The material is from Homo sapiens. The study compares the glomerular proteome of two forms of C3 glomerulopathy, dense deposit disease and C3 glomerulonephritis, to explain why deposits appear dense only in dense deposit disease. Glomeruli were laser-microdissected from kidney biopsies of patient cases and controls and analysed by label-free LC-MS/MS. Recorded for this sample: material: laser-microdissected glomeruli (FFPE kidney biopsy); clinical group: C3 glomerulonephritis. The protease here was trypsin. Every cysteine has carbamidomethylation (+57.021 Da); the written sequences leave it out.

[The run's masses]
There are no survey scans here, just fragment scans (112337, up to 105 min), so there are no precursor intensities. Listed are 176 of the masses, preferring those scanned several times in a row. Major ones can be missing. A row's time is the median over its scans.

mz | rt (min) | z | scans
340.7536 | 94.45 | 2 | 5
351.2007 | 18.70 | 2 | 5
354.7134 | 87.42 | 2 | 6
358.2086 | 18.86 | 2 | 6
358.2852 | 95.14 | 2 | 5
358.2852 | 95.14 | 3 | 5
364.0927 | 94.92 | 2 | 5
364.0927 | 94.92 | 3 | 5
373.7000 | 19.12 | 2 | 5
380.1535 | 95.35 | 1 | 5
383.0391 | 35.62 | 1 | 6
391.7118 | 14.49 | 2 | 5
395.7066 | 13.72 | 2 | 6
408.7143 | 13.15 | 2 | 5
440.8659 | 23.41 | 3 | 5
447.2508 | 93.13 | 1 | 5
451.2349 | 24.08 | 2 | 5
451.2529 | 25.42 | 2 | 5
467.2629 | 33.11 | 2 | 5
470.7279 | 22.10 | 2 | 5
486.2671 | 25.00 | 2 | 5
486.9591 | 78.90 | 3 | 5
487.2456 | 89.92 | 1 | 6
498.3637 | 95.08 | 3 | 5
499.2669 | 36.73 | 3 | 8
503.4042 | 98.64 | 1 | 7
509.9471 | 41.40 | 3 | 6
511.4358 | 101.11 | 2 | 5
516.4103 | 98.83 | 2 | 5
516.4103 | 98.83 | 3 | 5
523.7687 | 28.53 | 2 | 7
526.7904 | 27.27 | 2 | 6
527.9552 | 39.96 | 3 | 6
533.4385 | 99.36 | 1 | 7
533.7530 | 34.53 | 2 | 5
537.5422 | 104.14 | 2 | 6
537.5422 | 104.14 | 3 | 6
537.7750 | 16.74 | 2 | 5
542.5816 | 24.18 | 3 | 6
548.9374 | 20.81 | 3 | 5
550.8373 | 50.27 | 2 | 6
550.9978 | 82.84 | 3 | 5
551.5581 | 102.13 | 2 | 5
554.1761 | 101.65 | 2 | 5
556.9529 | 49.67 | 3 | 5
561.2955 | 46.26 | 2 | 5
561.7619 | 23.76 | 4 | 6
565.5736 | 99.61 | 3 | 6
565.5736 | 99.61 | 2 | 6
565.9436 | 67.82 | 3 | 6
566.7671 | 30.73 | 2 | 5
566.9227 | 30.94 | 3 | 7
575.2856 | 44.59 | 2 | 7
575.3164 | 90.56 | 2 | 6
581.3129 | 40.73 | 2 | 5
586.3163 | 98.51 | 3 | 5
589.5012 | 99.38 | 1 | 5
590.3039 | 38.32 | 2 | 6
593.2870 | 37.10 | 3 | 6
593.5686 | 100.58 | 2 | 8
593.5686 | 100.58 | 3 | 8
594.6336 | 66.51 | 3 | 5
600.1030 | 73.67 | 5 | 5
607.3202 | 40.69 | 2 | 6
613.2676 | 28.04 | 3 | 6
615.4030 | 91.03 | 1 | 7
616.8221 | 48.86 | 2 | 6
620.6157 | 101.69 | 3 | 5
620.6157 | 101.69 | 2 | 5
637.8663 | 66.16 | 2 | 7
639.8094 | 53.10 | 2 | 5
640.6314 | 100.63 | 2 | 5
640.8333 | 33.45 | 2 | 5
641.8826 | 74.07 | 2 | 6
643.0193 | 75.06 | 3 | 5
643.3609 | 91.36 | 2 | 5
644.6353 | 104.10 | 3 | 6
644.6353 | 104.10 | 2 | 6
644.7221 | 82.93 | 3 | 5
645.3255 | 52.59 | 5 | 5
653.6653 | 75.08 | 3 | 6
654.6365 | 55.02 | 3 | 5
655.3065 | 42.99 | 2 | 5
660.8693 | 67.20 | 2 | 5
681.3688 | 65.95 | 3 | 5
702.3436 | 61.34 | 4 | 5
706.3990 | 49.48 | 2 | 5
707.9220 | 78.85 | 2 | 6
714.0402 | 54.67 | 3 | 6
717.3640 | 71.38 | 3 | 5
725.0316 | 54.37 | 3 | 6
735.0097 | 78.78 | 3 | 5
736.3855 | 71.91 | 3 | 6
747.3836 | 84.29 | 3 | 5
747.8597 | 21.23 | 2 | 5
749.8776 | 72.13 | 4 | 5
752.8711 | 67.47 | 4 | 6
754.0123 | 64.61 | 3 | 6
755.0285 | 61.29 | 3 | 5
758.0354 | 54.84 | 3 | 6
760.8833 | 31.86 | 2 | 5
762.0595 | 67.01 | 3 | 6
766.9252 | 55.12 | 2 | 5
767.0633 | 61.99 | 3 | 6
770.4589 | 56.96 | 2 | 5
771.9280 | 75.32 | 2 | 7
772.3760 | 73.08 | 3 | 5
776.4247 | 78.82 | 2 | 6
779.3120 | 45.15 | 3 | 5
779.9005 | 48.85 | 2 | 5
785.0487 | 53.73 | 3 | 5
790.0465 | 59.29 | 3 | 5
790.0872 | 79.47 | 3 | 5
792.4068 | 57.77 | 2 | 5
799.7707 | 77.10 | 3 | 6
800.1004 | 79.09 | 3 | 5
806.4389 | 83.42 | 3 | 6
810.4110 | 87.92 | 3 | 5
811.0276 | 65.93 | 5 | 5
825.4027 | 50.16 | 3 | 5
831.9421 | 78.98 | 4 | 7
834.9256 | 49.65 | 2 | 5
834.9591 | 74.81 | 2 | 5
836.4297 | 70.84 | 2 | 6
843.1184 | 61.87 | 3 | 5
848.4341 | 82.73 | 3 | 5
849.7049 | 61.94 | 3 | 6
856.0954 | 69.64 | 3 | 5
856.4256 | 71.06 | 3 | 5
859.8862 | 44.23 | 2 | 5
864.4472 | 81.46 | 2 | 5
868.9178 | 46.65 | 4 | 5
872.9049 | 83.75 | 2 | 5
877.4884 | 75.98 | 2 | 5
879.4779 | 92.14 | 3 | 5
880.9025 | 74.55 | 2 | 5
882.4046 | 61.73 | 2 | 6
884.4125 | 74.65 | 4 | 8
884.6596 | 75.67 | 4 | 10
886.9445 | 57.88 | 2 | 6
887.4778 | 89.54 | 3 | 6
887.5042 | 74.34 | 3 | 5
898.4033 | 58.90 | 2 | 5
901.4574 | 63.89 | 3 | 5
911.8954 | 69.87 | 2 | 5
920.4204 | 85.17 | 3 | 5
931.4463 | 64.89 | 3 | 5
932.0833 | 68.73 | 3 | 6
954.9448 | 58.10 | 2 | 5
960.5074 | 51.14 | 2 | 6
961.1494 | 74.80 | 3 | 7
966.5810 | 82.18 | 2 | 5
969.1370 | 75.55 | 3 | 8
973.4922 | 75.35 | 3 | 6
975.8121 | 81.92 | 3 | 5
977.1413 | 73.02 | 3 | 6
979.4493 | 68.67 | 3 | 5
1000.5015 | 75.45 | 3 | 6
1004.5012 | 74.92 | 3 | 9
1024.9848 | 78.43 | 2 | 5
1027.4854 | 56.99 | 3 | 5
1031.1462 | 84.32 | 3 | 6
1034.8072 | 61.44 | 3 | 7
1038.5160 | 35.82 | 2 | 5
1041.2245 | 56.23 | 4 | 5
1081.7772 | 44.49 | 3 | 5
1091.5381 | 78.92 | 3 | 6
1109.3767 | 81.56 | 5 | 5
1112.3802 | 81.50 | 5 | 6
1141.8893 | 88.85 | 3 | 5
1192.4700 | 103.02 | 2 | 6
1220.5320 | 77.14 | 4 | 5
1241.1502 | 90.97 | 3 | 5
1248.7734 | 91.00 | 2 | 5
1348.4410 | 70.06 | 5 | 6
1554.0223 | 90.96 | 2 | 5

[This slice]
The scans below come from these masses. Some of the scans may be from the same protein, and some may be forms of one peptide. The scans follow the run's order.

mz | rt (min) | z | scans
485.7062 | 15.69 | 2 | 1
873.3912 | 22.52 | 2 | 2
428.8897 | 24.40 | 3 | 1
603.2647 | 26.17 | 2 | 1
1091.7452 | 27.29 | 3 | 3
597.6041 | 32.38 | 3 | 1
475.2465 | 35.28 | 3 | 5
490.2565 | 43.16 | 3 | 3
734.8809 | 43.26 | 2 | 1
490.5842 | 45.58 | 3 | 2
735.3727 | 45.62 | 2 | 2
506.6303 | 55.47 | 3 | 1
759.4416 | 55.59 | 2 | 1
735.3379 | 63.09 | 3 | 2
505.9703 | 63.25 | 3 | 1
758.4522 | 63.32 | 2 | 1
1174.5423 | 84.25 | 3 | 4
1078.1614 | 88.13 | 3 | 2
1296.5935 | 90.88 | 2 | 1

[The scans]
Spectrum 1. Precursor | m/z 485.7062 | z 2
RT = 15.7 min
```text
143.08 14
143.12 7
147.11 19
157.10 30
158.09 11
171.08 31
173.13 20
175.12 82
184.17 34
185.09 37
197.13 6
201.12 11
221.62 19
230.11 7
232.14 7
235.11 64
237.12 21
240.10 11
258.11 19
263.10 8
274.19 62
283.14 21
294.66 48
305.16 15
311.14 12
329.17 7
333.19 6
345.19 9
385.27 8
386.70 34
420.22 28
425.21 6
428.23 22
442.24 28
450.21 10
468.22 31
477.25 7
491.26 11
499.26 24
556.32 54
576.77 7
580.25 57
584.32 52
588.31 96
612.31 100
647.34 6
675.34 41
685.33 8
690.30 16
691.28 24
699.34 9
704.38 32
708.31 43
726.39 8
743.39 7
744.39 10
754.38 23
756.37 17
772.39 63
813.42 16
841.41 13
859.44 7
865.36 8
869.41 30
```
What it could be:
1. DFQCSTGR [99%]
Source protein: Complement component C9 (C9, P02748)
Ions assigned: 175.12: y(1), 235.11: a(2), 580.25: y(5), 708.31: y(6), 420.22: y(4), 691.28: y(6)-NH3, 690.30: y(6)-H2O, 158.09: y(1)-NH3, 263.10: b(2), 232.14: y(2), 333.19: y(3)

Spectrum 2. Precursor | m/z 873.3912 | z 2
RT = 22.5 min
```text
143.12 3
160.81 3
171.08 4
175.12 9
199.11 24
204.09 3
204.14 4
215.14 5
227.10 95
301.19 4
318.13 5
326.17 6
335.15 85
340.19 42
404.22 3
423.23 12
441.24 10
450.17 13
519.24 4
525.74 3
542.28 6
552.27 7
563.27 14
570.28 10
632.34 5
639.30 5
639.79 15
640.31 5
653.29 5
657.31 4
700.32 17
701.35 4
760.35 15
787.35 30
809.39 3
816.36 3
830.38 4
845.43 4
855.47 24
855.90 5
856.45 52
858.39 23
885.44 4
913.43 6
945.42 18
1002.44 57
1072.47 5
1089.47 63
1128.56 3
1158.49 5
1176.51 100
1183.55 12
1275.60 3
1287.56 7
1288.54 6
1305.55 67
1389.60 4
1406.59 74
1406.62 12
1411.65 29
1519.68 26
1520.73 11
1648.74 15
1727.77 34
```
What it could be:
1. PELTESSGSASHIDCR [99%]
Source protein: Complement component C9 (C9, P02748)
Ions assigned: 1176.51: y(11), 227.10: b(2), 335.15: y(2), 1406.59: y(13), 1305.55: y(12), 1089.47: y(10), 1002.44: y(9), 340.19: b(3), 787.35: y(6), 1411.65: b(14), 1519.68: y(14), 199.11: a(2), 858.39: y(7), 945.42: y(8), 700.32: y(5), 639.79: b(13)-H2O^2, 760.35: y(14)^2, 1648.74: y(15), 563.27: y(4), 450.17: y(3), 423.23: b(4)-H2O, 1183.55: b(12), 570.28: b(5), 441.24: b(4), 175.12: y(1), 552.27: b(5)-H2O, 542.28: a(5), 1288.54: y(12)-NH3, 215.14: internal-LT, 639.30: b(6)-H2O, 653.29: y(12)^2, 1158.49: y(11)-H2O, 318.13: y(2)-NH3, 657.31: b(6), 1389.60: y(13)-NH3, 816.36: y(15)-NH3^2

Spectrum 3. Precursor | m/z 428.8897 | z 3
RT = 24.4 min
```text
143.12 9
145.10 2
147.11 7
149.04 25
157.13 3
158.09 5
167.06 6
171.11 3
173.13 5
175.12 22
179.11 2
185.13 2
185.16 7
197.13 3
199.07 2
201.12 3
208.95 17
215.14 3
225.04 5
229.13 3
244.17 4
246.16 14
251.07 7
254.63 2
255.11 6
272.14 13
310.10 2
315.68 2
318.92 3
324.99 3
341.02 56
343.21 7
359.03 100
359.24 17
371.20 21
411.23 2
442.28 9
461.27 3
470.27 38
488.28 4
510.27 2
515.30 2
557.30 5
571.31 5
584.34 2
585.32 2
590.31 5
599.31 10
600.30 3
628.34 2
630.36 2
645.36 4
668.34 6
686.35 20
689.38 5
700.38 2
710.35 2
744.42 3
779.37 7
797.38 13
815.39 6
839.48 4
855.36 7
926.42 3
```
What it could be:
1. DRVVEES(-h2o)ELAR [65%]
2. DRVVEE(-h2o)SELAR [25%]
The peaks do not settle the modification site.
Source protein: Complement component C9 (C9, P02748)
Ions assigned (best match): 470.27: b(4), 175.12: y(1), 371.20: b(3), 686.35: y(6), 359.24: y(3), 246.16: y(2), 797.38: b(7), 272.14: b(2), 599.31: b(5), 442.28: a(4), 779.37: b(7)-H2O, 343.21: a(3), 255.11: b(2)-NH3, 668.34: y(6)-H2O, 815.39: y(7), 557.30: y(5), 158.09: y(1)-NH3, 488.28: y(4), 229.13: y(2)-NH3, 926.42: b(8), 585.32: y(10)^2, 710.35: b(6)-H2O

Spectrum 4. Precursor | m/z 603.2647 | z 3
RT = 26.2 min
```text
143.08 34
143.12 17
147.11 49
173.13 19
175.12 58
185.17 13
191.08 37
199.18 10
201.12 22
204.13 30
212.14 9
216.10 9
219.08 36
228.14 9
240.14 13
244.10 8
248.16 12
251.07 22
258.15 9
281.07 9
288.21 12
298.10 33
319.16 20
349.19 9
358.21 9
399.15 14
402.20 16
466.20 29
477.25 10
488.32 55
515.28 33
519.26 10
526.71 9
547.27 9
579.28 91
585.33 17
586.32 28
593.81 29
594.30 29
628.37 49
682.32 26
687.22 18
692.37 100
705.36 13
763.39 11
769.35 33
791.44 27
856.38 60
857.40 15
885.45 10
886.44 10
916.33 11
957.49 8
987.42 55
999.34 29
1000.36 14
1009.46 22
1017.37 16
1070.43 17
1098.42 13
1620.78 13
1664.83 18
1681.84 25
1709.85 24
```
What it could be:
1. CHTCQN(deam)GGTVILM(ox)DGK [90%]
Source protein: Complement component C9 (C9, P02748)
Ions assigned: 692.37: y(6), 579.28: y(5), 628.37: y(6)-CH4SO, 147.11: y(1), 298.10: b(2), 515.28: y(5)-CH4SO, 204.13: y(2), 999.34: b(9)-H2O, 466.20: y(4), 791.44: y(7), 319.16: y(3), 399.15: b(3), 1098.42: b(10)-H2O, 240.14: internal-GTV-H2O, 258.15: internal-GTV, 216.10: internal-GGT

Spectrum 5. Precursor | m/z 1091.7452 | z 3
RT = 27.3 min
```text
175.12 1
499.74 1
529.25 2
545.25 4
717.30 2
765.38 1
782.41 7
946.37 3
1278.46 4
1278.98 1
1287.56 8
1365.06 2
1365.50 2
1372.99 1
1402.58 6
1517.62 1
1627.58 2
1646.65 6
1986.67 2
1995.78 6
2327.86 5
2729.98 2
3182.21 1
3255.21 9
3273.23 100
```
What it could be:
1. LRCN(deam)GDNDCGDFSDEDDCESEPRPPCR [90%]
Source protein: Complement component C9 (C9, P02748)
Ions assigned: 3273.23: precursor, 1287.56: y(10), 782.41: y(6), 1402.58: y(11), 1995.78: y(16), 1646.65: y(13), 2327.86: y(19), 1278.46: b(11), 545.25: b(4), 946.37: b(8), 717.30: b(6), 529.25: y(4), 1627.58: b(14), 1986.67: b(17), 765.38: y(6)-NH3, 1517.62: y(12), 1278.98: y(21)^2, 499.74: y(8)^2, 175.12: y(1), 1372.99: b(23)^2

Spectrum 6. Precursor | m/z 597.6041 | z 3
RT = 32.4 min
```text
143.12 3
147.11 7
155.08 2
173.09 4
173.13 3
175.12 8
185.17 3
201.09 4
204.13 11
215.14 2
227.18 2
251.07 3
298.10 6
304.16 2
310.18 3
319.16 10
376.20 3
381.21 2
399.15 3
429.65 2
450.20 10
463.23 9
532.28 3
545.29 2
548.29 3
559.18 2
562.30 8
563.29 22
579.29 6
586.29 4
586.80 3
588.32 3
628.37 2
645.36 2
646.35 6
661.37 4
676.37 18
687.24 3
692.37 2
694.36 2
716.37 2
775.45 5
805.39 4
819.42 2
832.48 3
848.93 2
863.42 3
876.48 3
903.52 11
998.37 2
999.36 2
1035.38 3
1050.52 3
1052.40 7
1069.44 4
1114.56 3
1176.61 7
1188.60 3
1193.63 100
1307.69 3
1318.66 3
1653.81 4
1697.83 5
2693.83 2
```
Compared with scan 4, the neutral mass is about 16.98 Da lighter. Shared peaks include that scan's b(2), b(3), y(1), y(2) and y(3).
What it could be:
1. CHTCQNGGTVILMDGK [99%]
Source protein: Complement component C9 (C9, P02748)
Ions assigned: 563.29: y(5), 676.37: y(6), 204.13: y(2), 319.16: y(3), 450.20: y(4), 147.11: y(1), 298.10: b(2), 775.45: y(7), 399.15: b(3), 876.48: y(8), 687.24: b(5), 999.36: b(9)-NH3, 998.37: b(9)-H2O, 429.65: b(7)^2, 559.18: b(4)

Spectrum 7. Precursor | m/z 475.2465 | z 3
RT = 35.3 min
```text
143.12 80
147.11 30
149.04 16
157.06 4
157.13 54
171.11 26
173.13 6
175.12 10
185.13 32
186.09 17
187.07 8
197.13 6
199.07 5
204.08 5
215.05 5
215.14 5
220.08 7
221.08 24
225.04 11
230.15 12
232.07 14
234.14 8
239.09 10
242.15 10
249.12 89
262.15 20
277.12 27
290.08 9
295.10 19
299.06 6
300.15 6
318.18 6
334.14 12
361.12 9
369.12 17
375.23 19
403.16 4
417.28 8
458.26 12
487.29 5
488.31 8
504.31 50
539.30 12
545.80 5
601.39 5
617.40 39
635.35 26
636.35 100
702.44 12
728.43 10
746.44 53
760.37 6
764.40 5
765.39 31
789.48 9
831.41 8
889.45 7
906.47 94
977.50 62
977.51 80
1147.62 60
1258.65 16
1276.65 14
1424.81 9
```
What it could be:
1. FEGIACEISK(me)QK [80%]
2. FEGIACEISKQK(me) [5%]
The peaks do not settle the modification site.
Source protein: Complement component C9 (C9, P02748)
Ions assigned (best match): 906.47: y(7), 249.12: a(2), 977.51: y(8), 143.12: internal-GI-CO, 1147.62: y(10), 157.13: internal-IA-CO, 746.44: y(6), 504.31: y(4), 617.40: y(5), 185.13: internal-IA, 147.11: y(1), 277.12: b(2), 171.11: internal-GI, 1258.65: y(11)-H2O, 1276.65: y(11), 232.07: internal-AC, 230.15: internal-SK(me), 334.14: b(3), 242.15: internal-GIA, 728.43: y(6)-H2O, 361.12: internal-ACE, 290.08: internal-CE, 187.07: internal-EG, 417.28: y(3), 889.45: y(7)-NH3, 300.15: internal-EGI, 487.29: y(4)-NH3, 545.80: y(9)^2, 204.08: internal-AC-CO, 403.16: internal-CEI

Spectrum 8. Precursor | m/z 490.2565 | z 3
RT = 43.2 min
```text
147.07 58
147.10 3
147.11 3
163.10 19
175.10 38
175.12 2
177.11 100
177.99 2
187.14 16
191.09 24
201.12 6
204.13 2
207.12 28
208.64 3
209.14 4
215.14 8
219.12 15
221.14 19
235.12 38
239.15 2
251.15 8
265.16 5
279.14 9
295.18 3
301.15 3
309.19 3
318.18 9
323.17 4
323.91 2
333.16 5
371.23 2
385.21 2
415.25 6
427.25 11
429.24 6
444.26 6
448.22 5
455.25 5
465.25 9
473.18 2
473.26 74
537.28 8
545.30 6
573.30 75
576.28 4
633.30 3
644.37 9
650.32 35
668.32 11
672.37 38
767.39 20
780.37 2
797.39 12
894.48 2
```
What it could be:
1. SRSIEVFGQFNGK [99%]
Source protein: Complement component C9 (C9, P02748)
Ions assigned: 573.30: b(5), 672.37: b(6), 650.32: y(6), 797.39: y(7), 318.18: y(3), 465.25: y(4), 545.30: a(5), 429.24: internal-SIEV, 444.26: b(4), 333.16: internal-FGQ, 448.22: y(4)-NH3, 576.28: y(5)-NH3, 147.11: y(1), 301.15: y(3)-NH3, 633.30: y(6)-NH3, 780.37: y(7)-NH3, 204.13: y(2)

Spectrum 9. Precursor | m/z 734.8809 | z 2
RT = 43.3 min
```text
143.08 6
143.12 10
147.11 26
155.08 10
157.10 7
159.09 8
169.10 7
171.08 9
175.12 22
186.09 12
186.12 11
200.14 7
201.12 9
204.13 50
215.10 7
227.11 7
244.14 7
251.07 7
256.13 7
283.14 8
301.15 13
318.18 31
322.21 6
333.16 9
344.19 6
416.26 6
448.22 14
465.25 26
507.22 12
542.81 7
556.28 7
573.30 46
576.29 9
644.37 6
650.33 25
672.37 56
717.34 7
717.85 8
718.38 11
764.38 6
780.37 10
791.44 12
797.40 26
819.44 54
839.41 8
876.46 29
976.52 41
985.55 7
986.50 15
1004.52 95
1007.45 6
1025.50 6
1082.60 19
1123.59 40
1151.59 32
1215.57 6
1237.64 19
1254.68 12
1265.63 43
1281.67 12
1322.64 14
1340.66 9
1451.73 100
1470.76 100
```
Same neutral mass as scan 8, at another charge and at about the same time. Recurring here: that scan's b(5), b(6), y(1), y(2), y(3), y(4), y(6) and y(7).
What it could be:
1. SRSIEVFGQFNGK [99%]
Source protein: Complement component C9 (C9, P02748)
Ions assigned: 1004.52: b(9), 672.37: b(6), 819.44: b(7), 204.13: y(2), 573.30: b(5), 1265.63: b(11), 976.52: a(9), 1123.59: a(10), 1151.59: b(10), 318.18: y(3), 876.46: b(8), 797.40: y(7), 465.25: y(4), 147.11: y(1), 650.33: y(6), 1237.64: a(11), 986.50: b(9)-H2O, 1322.64: b(12), 448.22: y(4)-NH3, 301.15: y(3)-NH3, 791.44: a(7), 186.09: internal-GQ, 186.12: y(2)-H2O, 780.37: y(7)-NH3, 201.12: internal-SI, 333.16: internal-FGQ, 576.29: b(10)^2, 227.11: b(2)-NH3, 244.14: b(2), 556.28: b(5)-NH3, 644.37: a(6), 1025.50: y(9)

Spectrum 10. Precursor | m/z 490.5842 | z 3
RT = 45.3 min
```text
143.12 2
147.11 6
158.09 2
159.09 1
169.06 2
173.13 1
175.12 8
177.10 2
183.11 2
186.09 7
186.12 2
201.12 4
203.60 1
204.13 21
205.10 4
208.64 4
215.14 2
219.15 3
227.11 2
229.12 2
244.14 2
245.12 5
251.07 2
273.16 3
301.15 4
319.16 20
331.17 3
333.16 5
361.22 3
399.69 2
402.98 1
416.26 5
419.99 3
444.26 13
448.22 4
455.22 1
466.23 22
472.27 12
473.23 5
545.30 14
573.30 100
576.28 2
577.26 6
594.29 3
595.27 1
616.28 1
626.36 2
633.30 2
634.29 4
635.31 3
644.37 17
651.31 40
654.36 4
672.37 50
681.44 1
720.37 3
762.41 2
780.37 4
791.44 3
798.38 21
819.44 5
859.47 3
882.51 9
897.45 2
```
Against scan 8, this peptide measures about 0.98 Da heavier. Recurring here: scan 8's b(4), b(5), b(6), y(1) and y(2). Moved by the same mass: scan 8's y(3) to 319.16, y(4) to 466.23, y(6) to 651.31, y(7) to 798.38.
What it could be:
1. SRSIEVFGQFN(deam)GK [99%]
Source protein: Complement component C9 (C9, P02748)
Ions assigned: 573.30: b(5), 672.37: b(6), 651.31: y(6), 466.23: y(4), 798.38: y(7), 204.13: y(2), 319.16: y(3), 644.37: a(6), 545.30: a(5), 444.26: b(4), 186.09: internal-GQ, 147.11: y(1), 577.26: y(5)-NH3, 333.16: internal-FGQ, 819.44: b(7), 416.26: a(4), 201.12: internal-SI, 654.36: b(6)-H2O, 301.15: y(3)-H2O, 634.29: y(6)-NH3, 205.10: internal-FG, 594.29: y(5), 791.44: a(7), 331.17: b(3), 227.11: b(2)-NH3, 186.12: y(2)-H2O, 158.09: internal-GQ-CO, 244.14: b(2), 399.69: y(7)^2, 177.10: internal-FG-CO, 183.11: internal-SI-H2O, 897.45: y(8), 229.12: internal-EV, 173.13: internal-SI-CO

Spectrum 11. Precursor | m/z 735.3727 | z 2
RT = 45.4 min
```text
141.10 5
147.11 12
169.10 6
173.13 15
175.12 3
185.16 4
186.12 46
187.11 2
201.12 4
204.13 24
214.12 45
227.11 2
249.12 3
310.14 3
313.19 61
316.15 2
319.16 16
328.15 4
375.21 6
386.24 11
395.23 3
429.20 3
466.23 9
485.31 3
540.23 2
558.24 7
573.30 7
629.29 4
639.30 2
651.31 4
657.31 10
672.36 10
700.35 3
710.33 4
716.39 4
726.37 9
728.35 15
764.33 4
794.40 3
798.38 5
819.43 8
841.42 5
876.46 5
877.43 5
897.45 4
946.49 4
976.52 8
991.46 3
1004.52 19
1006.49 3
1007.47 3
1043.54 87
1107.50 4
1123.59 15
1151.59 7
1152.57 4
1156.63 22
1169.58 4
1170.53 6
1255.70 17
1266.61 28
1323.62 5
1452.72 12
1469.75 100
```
Same neutral mass as scan 10, at another charge and at about the same time. Shared peaks include scan 10's b(7), y(1), y(2), y(3), y(4), y(6), y(7) and y(8).
What it could be:
1. SRSIEVFGQFN(deam)GK [99%]
Source protein: Complement component C9 (C9, P02748)
Ions assigned: 1469.75: precursor, 186.12: y(2)-H2O, 1266.61: b(11), 204.13: y(2), 1004.52: b(9), 319.16: y(3), 1123.59: a(10), 147.11: y(1), 672.36: b(6), 726.37: precursor-H2O^2, 466.23: y(4), 819.43: b(7), 976.52: a(9), 573.30: b(5), 1151.59: b(10), 798.38: y(7), 876.46: b(8), 897.45: y(8), 651.31: y(6), 227.11: b(2)-NH3, 187.11: y(2)-NH3

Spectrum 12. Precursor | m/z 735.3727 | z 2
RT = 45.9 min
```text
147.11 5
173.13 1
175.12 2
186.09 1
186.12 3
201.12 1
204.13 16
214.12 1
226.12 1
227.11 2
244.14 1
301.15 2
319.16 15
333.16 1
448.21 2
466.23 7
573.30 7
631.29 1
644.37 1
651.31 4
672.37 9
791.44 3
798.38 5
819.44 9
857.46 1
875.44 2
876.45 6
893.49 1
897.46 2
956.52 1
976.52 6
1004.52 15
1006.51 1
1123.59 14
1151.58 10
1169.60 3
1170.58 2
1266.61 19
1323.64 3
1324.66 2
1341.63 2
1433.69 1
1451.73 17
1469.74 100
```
The same precursor as scan 11. Recurring here: that scan's b(10), b(11), y(1), y(2), y(3), y(4), y(6) and y(7).
What it could be:
1. SRSIEVFGQFN(deam)GK [99%]
Source protein: Complement component C9 (C9, P02748)
Ions assigned: 1469.74: precursor, 1266.61: b(11), 204.13: y(2), 1004.52: b(9), 319.16: y(3), 1123.59: a(10), 1151.58: b(10), 672.37: b(6), 819.44: b(7), 466.23: y(4), 573.30: b(5), 876.45: b(8), 976.52: a(9), 147.11: y(1), 798.38: y(7), 651.31: y(6), 791.44: a(7), 1323.64: b(12), 186.12: y(2)-H2O, 227.11: b(2)-NH3, 301.15: y(3)-H2O, 173.13: internal-SI-CO, 644.37: a(6), 186.09: internal-GQ, 333.16: internal-FGQ, 244.14: b(2), 201.12: internal-SI

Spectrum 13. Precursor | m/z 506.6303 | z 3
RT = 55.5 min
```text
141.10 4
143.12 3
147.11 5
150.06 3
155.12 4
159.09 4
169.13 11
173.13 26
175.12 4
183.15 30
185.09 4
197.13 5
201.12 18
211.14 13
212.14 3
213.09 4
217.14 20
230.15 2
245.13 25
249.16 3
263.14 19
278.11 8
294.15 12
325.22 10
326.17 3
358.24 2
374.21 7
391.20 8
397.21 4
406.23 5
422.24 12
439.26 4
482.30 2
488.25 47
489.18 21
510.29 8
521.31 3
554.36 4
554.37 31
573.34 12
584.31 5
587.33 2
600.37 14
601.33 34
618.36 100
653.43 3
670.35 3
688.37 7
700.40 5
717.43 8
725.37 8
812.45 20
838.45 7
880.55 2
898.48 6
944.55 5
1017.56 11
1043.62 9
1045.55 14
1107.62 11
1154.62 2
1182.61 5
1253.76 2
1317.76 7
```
What it could be:
1. LSPIYNLVPVKM(ox)K [99%]
Source protein: Complement component C9 (C9, P02748)
Ions assigned: 618.36: y(5), 488.25: internal-PIYN, 601.33: y(5)-NH3, 173.13: a(2), 201.12: b(2), 422.24: y(3), 294.15: y(2), 1107.62: y(9), 325.22: internal-PVK, 1043.62: y(9)-CH4SO, 717.43: y(6), 391.20: internal-IYN, 1317.76: y(11), 688.37: b(6), 374.21: internal-PIY, 944.55: y(8), 147.11: y(1), 700.40: y(6)-NH3, 554.36: y(5)-CH4SO, 670.35: b(6)-H2O, 653.43: y(6)-CH4SO, 521.31: y(4), 1253.76: y(11)-CH4SO, 358.24: y(3)-CH4SO, 230.15: y(2)-CH4SO
Likely co-fragmented peptide: RRAQLADSFHLQQFFR, charge 4, m/z 505.77; its peaks: 175.12: y(1), 725.37: y(5), 838.45: y(6), 898.48: b(8), 1045.55: b(9), 1182.61: b(10)

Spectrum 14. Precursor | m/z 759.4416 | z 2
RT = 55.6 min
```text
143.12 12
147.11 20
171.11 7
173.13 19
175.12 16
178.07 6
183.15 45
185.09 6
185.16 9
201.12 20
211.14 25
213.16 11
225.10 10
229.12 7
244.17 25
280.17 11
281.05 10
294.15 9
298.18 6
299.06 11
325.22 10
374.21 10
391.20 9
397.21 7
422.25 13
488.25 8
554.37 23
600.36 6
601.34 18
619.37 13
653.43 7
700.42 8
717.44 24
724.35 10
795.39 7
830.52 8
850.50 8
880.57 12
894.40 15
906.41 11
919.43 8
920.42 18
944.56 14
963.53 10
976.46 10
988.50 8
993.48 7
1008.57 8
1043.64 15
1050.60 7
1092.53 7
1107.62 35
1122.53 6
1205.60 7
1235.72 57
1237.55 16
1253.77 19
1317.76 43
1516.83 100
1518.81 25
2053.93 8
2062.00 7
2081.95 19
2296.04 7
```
Same neutral mass as scan 13, at another charge and at about the same time. Shared peaks include scan 13's b(2), y(1), y(2), y(3), y(6), y(8), y(9) and y(11).
What it could be:
1. LSPIYNLVPVKM(ox)K [99%]
Source protein: Complement component C9 (C9, P02748)
Ions assigned: 1317.76: y(11), 1107.62: y(9), 717.44: y(6), 147.11: y(1), 201.12: b(2), 1253.77: y(11)-CH4SO, 173.13: a(2), 601.34: y(5)-NH3, 944.56: y(8), 422.25: y(3), 280.17: b(3)-H2O, 325.22: internal-PVK, 374.21: internal-PIY, 294.15: y(2), 391.20: internal-IYN, 830.52: y(7), 488.25: internal-PIYN, 653.43: y(6)-CH4SO, 298.18: b(3)

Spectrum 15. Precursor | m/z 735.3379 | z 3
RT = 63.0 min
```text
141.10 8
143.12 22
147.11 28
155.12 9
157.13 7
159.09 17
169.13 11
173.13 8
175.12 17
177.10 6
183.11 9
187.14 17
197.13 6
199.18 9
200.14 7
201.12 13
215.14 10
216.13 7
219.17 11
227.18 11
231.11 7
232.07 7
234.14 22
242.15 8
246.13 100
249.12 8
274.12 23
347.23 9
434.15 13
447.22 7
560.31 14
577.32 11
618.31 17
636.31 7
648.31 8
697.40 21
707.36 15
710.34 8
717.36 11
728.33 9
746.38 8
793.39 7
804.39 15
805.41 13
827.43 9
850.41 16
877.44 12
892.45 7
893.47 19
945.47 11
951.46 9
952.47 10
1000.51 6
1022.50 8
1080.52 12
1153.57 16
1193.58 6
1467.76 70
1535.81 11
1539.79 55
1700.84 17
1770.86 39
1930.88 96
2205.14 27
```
What it could be:
1. CLCACPFK(me)FEGIACEISK [90%]
Source protein: Complement component C9 (C9, P02748)
Ions assigned: 246.13: a(2), 1930.88: y(16), 1539.79: y(13), 1770.86: y(15), 147.11: y(1), 274.12: b(2), 234.14: y(2), 1153.57: y(10), 850.41: y(14)^2, 201.12: internal-IS, 434.15: b(3), 877.44: y(8), 183.11: internal-IS-H2O, 347.23: y(3), 1022.50: y(17)^2, 242.15: internal-GIA, 173.13: internal-IS-CO, 447.22: internal-FEGI, 232.07: internal-CA, 216.13: y(2)-H2O, 636.31: y(5)

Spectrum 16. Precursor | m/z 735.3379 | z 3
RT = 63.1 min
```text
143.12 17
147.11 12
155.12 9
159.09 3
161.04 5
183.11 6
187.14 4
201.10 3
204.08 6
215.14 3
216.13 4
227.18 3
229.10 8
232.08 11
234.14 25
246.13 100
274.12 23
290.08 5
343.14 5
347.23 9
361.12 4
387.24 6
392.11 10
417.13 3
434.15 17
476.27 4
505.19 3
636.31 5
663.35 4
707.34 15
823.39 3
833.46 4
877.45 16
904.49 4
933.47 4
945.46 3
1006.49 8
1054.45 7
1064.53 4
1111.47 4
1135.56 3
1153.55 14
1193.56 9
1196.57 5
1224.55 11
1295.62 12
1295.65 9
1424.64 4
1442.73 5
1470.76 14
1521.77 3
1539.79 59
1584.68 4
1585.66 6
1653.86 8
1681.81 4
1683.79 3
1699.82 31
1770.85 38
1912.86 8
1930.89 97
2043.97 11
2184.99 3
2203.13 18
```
The same precursor as scan 15 and at about the same time. The peaks in common include scan 15's y(1), y(2), y(3), y(8), y(10), y(13), y(15) and y(16).
What it could be:
1. CLCACPFK(me)FEGIACEISK [90%]
Source protein: Complement component C9 (C9, P02748)
Ions assigned: 246.13: a(2), 1930.89: y(16), 1539.79: y(13), 1770.85: y(15), 1699.82: y(14), 234.14: y(2), 274.12: b(2), 434.15: b(3), 877.45: y(8), 707.34: y(6), 1153.55: y(10), 147.11: y(1), 232.08: internal-CA, 2043.97: y(17), 392.11: internal-CAC, 347.23: y(3), 1912.86: y(16)-H2O, 1006.49: y(9), 204.08: internal-CA-CO, 387.24: internal-PFK(me), 1442.73: y(12), 290.08: internal-CE, 216.13: y(2)-H2O, 1681.81: y(14)-H2O, 361.12: internal-ACE, 663.35: internal-PFK(me)FE, 476.27: y(4), 505.19: b(4), 1521.77: y(13)-H2O

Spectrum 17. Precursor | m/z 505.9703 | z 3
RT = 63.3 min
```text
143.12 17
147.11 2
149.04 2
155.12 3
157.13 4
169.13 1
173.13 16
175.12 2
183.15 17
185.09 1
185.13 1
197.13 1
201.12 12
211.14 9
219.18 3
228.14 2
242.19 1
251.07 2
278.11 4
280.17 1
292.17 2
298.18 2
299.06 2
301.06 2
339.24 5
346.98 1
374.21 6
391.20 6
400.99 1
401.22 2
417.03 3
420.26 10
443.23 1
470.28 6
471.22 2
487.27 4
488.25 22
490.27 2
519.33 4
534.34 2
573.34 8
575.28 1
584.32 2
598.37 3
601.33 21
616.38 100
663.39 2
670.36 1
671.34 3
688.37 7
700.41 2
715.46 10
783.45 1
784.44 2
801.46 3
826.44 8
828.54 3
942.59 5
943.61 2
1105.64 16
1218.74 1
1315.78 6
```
What it could be:
1. LSPIYNLVPVKMK(me) [45%]
2. LSPIYNLVPVK(me)MK [35%]
The peaks do not settle the modification site.
Source protein: Complement component C9 (C9, P02748), if the peptide is right
Ions assigned (best match): 616.38: y(5), 601.33: internal-PIYNL, 143.12: y(1)-H2O, 183.15: internal-PI-CO, 1105.64: y(9), 173.13: a(2), 201.12: b(2), 420.26: y(3), 715.46: y(6), 211.14: internal-PI, 688.37: b(6), 374.21: internal-PIY, 1315.78: y(11), 391.20: internal-IYN, 942.59: y(8), 278.11: internal-YN, 519.33: y(4), 828.54: y(7), 671.34: b(6)-NH3, 801.46: b(7), 784.44: b(7)-NH3, 292.17: y(2), 490.27: internal-YNLV, 228.14: internal-NL, 298.18: b(3), 169.13: internal-VP-CO, 670.36: b(6)-H2O, 197.13: internal-VP, 1218.74: y(10), 185.09: internal-SP, 783.45: b(7)-H2O, 280.17: b(3)-H2O

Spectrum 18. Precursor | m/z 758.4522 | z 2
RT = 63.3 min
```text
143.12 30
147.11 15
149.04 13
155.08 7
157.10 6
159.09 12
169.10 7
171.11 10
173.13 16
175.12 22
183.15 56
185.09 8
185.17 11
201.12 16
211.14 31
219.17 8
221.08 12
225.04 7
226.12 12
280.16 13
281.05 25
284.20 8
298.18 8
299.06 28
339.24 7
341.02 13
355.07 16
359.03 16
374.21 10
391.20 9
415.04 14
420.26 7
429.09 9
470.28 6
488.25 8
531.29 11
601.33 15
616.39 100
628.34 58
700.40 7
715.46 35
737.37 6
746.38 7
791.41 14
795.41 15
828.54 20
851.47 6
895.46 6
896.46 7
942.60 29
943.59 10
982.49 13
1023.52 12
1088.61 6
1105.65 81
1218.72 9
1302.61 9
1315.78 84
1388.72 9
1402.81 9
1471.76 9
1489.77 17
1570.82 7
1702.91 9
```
Relative to scan 14, the neutral mass is about 1.98 Da lighter. The peaks in common include that scan's b(2), b(3) and y(1). Shifted by that mass: that scan's y(3) to 420.26, y(6) to 715.46, y(7) to 828.54, y(9) to 1105.65, y(11) to 1315.78.
What it could be:
1. LSPIYNLVPVK(me)MK [80%]
2. LSPIYNLVPVKMK(me) [5%]
The peaks do not settle the modification site.
Source protein: Complement component C9 (C9, P02748)
Ions assigned (best match): 616.39: y(5), 1315.78: y(11), 1105.65: y(9), 183.15: internal-PI-CO, 715.46: y(6), 211.14: internal-PI, 828.54: y(7), 173.13: a(2), 201.12: b(2), 601.33: internal-PIYNL, 147.11: y(1), 280.16: b(3)-H2O, 374.21: internal-PIY, 1402.81: y(12), 391.20: internal-IYN, 1218.72: y(10), 185.09: internal-SP, 298.18: b(3), 488.25: internal-PIYN, 420.26: y(3), 339.24: internal-PVK(me), 1088.61: y(9)-NH3, 470.28: internal-PVK(me)M, 157.10: internal-SP-CO

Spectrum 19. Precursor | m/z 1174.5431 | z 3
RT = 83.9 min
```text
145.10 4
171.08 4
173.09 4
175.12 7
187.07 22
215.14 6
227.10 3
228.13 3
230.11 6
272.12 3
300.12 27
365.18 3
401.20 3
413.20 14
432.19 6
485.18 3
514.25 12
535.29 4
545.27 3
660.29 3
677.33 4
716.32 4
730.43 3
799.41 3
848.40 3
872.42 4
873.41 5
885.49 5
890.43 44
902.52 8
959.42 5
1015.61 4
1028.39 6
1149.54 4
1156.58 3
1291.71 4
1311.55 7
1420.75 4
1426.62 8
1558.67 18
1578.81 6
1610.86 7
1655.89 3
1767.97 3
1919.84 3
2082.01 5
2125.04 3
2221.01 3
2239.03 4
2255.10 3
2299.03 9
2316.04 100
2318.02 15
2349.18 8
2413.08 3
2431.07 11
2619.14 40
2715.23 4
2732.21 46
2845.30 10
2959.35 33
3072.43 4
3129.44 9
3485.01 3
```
What it could be:
1. TAGYGINILGMDPLSTPFDNEFYN(deam)GLCNRDR [85%]
Source protein: Complement component C9 (C9, P02748)
Ions assigned: 2316.04: y(19), 2732.21: y(23), 890.43: y(7), 2619.14: y(22), 2959.35: y(25), 1558.67: y(12), 413.20: internal-DPLS, 2431.07: y(20), 2845.30: y(24), 3129.44: y(27), 2299.03: y(19)-NH3, 1426.62: y(11)-H2O, 175.12: y(1), 432.19: b(5)-H2O, 230.11: b(3), 873.41: y(7)-NH3, 885.49: b(9)-H2O, 959.42: y(15)^2, 145.10: a(2), 173.09: b(2), 3072.43: y(26), 677.33: b(7), 872.42: y(7)-H2O, 545.27: b(6)-H2O, 660.29: b(7)-NH3, 228.13: internal-IN, 2413.08: y(20)-H2O

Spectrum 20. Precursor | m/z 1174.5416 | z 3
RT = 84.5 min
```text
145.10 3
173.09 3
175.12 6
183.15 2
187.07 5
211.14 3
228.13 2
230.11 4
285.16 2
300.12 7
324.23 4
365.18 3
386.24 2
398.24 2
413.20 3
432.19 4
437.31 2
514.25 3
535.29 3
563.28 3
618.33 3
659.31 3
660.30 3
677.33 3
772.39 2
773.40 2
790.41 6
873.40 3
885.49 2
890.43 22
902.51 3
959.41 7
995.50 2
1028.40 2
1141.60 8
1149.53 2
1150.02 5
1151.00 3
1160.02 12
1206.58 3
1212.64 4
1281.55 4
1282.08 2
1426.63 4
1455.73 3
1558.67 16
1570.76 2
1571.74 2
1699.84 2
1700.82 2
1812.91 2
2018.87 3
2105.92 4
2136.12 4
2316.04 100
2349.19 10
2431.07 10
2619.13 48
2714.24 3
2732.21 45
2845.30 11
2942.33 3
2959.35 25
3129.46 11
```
The same precursor as scan 19. Recurring here: scan 19's y(15)^2, y(19), y(20), y(22), y(23), y(24), y(25) and y(27).
What it could be:
1. TAGYGINILGMDPLSTPFDNEFYN(deam)GLCNRDR [90%]
2. TAGYGINILGMDPLSTPFDN(deam)EFYNGLCNRDR [10%]
The peaks do not settle the modification site.
Source protein: Complement component C9 (C9, P02748)
Ions assigned (best match): 2316.04: y(19), 2619.13: y(22), 2732.21: y(23), 2959.35: y(25), 890.43: y(7), 1558.67: y(12), 2845.30: y(24), 3129.46: y(27), 2431.07: y(20), 959.41: y(15)^2, 175.12: y(1), 790.41: b(8), 1150.02: y(19)-NH3^2, 230.11: b(3), 1426.63: y(11)-H2O, 1281.55: y(21)^2, 432.19: b(5)-H2O, 2105.92: y(17), 413.20: internal-DPLS, 873.40: y(7)-NH3, 211.14: internal-PL, 660.30: b(7)-NH3, 2942.33: y(25)-NH3, 173.09: b(2), 535.29: a(6), 145.10: a(2), 563.28: b(6), 677.33: b(7), 659.31: b(7)-H2O, 2018.87: y(16), 1206.58: b(12), 1149.53: y(19)-H2O^2, 228.13: internal-IN, 885.49: b(9)-H2O, 285.16: internal-GIN, 772.39: b(8)-H2O, 183.15: internal-PL-CO

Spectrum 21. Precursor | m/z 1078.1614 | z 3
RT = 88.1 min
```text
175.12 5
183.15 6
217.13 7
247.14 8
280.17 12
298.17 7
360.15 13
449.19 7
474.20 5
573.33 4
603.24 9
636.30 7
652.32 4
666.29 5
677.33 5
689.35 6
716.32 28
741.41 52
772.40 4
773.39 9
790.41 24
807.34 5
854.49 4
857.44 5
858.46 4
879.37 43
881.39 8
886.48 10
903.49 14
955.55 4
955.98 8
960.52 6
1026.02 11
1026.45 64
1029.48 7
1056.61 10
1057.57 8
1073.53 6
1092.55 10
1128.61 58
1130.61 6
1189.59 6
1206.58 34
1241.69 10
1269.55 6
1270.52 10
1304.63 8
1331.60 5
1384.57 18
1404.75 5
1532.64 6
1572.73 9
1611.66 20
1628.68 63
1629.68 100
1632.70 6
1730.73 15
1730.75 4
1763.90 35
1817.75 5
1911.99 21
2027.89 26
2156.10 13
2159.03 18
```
What it could be:
1. TAGYGINILGMDPLSTPFDNEFYN(-nh3)GLCNR [35%]
Source protein: Complement component C9 (C9, P02748), if the peptide is right
Ions assigned: 1629.68: y(13) M+1, 1026.45: y(8), 1628.68: y(13), 879.37: y(7), 1206.58: b(12), 716.32: y(6), 790.41: b(8), 1611.66: y(13)-NH3, 1384.57: y(11), 903.49: b(9), 360.15: internal-PFD, 280.17: internal-PLS-H2O, 886.48: b(9)-NH3, 603.24: internal-PFDNE, 773.39: b(8)-NH3, 449.19: y(3), 298.17: internal-PLS, 1073.53: b(11)-H2O, 960.52: b(10), 1269.55: y(10), 474.20: internal-PFDN, 175.12: y(1), 677.33: b(7), 772.40: b(8)-H2O

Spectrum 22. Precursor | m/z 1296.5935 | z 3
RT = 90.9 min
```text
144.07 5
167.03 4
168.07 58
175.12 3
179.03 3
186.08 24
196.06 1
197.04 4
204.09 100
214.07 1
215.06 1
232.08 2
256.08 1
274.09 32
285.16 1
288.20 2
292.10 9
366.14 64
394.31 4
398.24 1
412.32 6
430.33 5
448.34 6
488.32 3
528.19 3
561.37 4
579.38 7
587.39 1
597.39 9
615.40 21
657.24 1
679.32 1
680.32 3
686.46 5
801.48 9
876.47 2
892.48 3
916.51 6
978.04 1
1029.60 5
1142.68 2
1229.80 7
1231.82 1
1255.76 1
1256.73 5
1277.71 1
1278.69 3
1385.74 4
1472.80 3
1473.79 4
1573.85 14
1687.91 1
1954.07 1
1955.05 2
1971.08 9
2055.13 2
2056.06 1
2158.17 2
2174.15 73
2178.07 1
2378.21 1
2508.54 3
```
What it could be:
1. AVNITSENLIDDVVSLIR, glycosylated (about 1915 Da of glycan, composition uncertain), taking the precursor as the M+2 isotope peak [90%]
Source protein: Complement component C9 (C9, P02748)
Ions assigned: 204.09: oxonium HexNAc, 2174.15: Y1, 366.14: oxonium HexHexNAc, 168.07: oxonium HexNAc-2H2O, 186.08: oxonium HexNAc-H2O, 1573.85: y(14), 1971.08: Y0, 801.48: y(7), 916.51: y(8), 1256.73: y(11), 144.07: oxonium HexNAc fragment, 1029.60: y(9), 686.46: y(6), 528.19: oxonium Hex2HexNAc, 1472.80: y(13), 488.32: y(4), 175.12: y(1), 892.48: y(16)-NH3^2, 288.20: y(2), 1142.68: y(10), 587.39: y(5), 285.16: b(3), 398.24: b(4)

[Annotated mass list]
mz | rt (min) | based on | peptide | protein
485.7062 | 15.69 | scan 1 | DFQCSTGR | C9
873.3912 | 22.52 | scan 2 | PELTESSGSASHIDCR | C9
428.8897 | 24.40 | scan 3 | DRVVEES(-h2o)ELAR (site uncertain) | C9
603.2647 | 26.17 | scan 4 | CHTCQN(deam)GGTVILM(ox)DGK | C9
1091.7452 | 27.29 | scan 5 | LRCN(deam)GDNDCGDFSDEDDCESEPRPPCR | C9
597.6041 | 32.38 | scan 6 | CHTCQNGGTVILMDGK | C9
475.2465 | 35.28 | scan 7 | FEGIACEISK(me)QK (site uncertain) | C9
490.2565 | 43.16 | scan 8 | SRSIEVFGQFNGK | C9
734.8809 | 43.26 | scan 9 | SRSIEVFGQFNGK | C9
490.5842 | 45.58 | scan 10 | SRSIEVFGQFN(deam)GK | C9
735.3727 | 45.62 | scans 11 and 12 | SRSIEVFGQFN(deam)GK | C9
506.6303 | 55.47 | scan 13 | LSPIYNLVPVKM(ox)K | C9
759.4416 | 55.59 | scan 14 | LSPIYNLVPVKM(ox)K | C9
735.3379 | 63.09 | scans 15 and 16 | CLCACPFK(me)FEGIACEISK | C9
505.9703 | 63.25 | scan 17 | LSPIYNLVPVKMK(me) (only a guess) | C9, if the peptide is right
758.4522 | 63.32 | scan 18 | LSPIYNLVPVK(me)MK (site uncertain) | C9
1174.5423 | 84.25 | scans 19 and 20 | TAGYGINILGMDPLSTPFDNEFYN(deam)GLCNRDR (site uncertain) | C9
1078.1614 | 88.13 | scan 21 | TAGYGINILGMDPLSTPFDNEFYN(-nh3)GLCNR (only a guess) | C9, if the peptide is right
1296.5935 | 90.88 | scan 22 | AVNITSENLIDDVVSLIR plus an N-glycan near 1915 Da; its composition is open, taking the precursor as the M+2 isotope peak | C9

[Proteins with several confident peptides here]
- Scans 1, 2, 3, 4, 5, 6, 7, 8, 9, 10, 11, 12, 13, 14, 15, 16, 18, 19, 20 and 22: 11 peptides of Complement component C9 (C9, P02748). These scans cover residues 29-44, 64-76, 104-111, 117-185, 413-430, 473-485 and 510-545 of its 559 residues. Scans 17 and 21 may belong here too.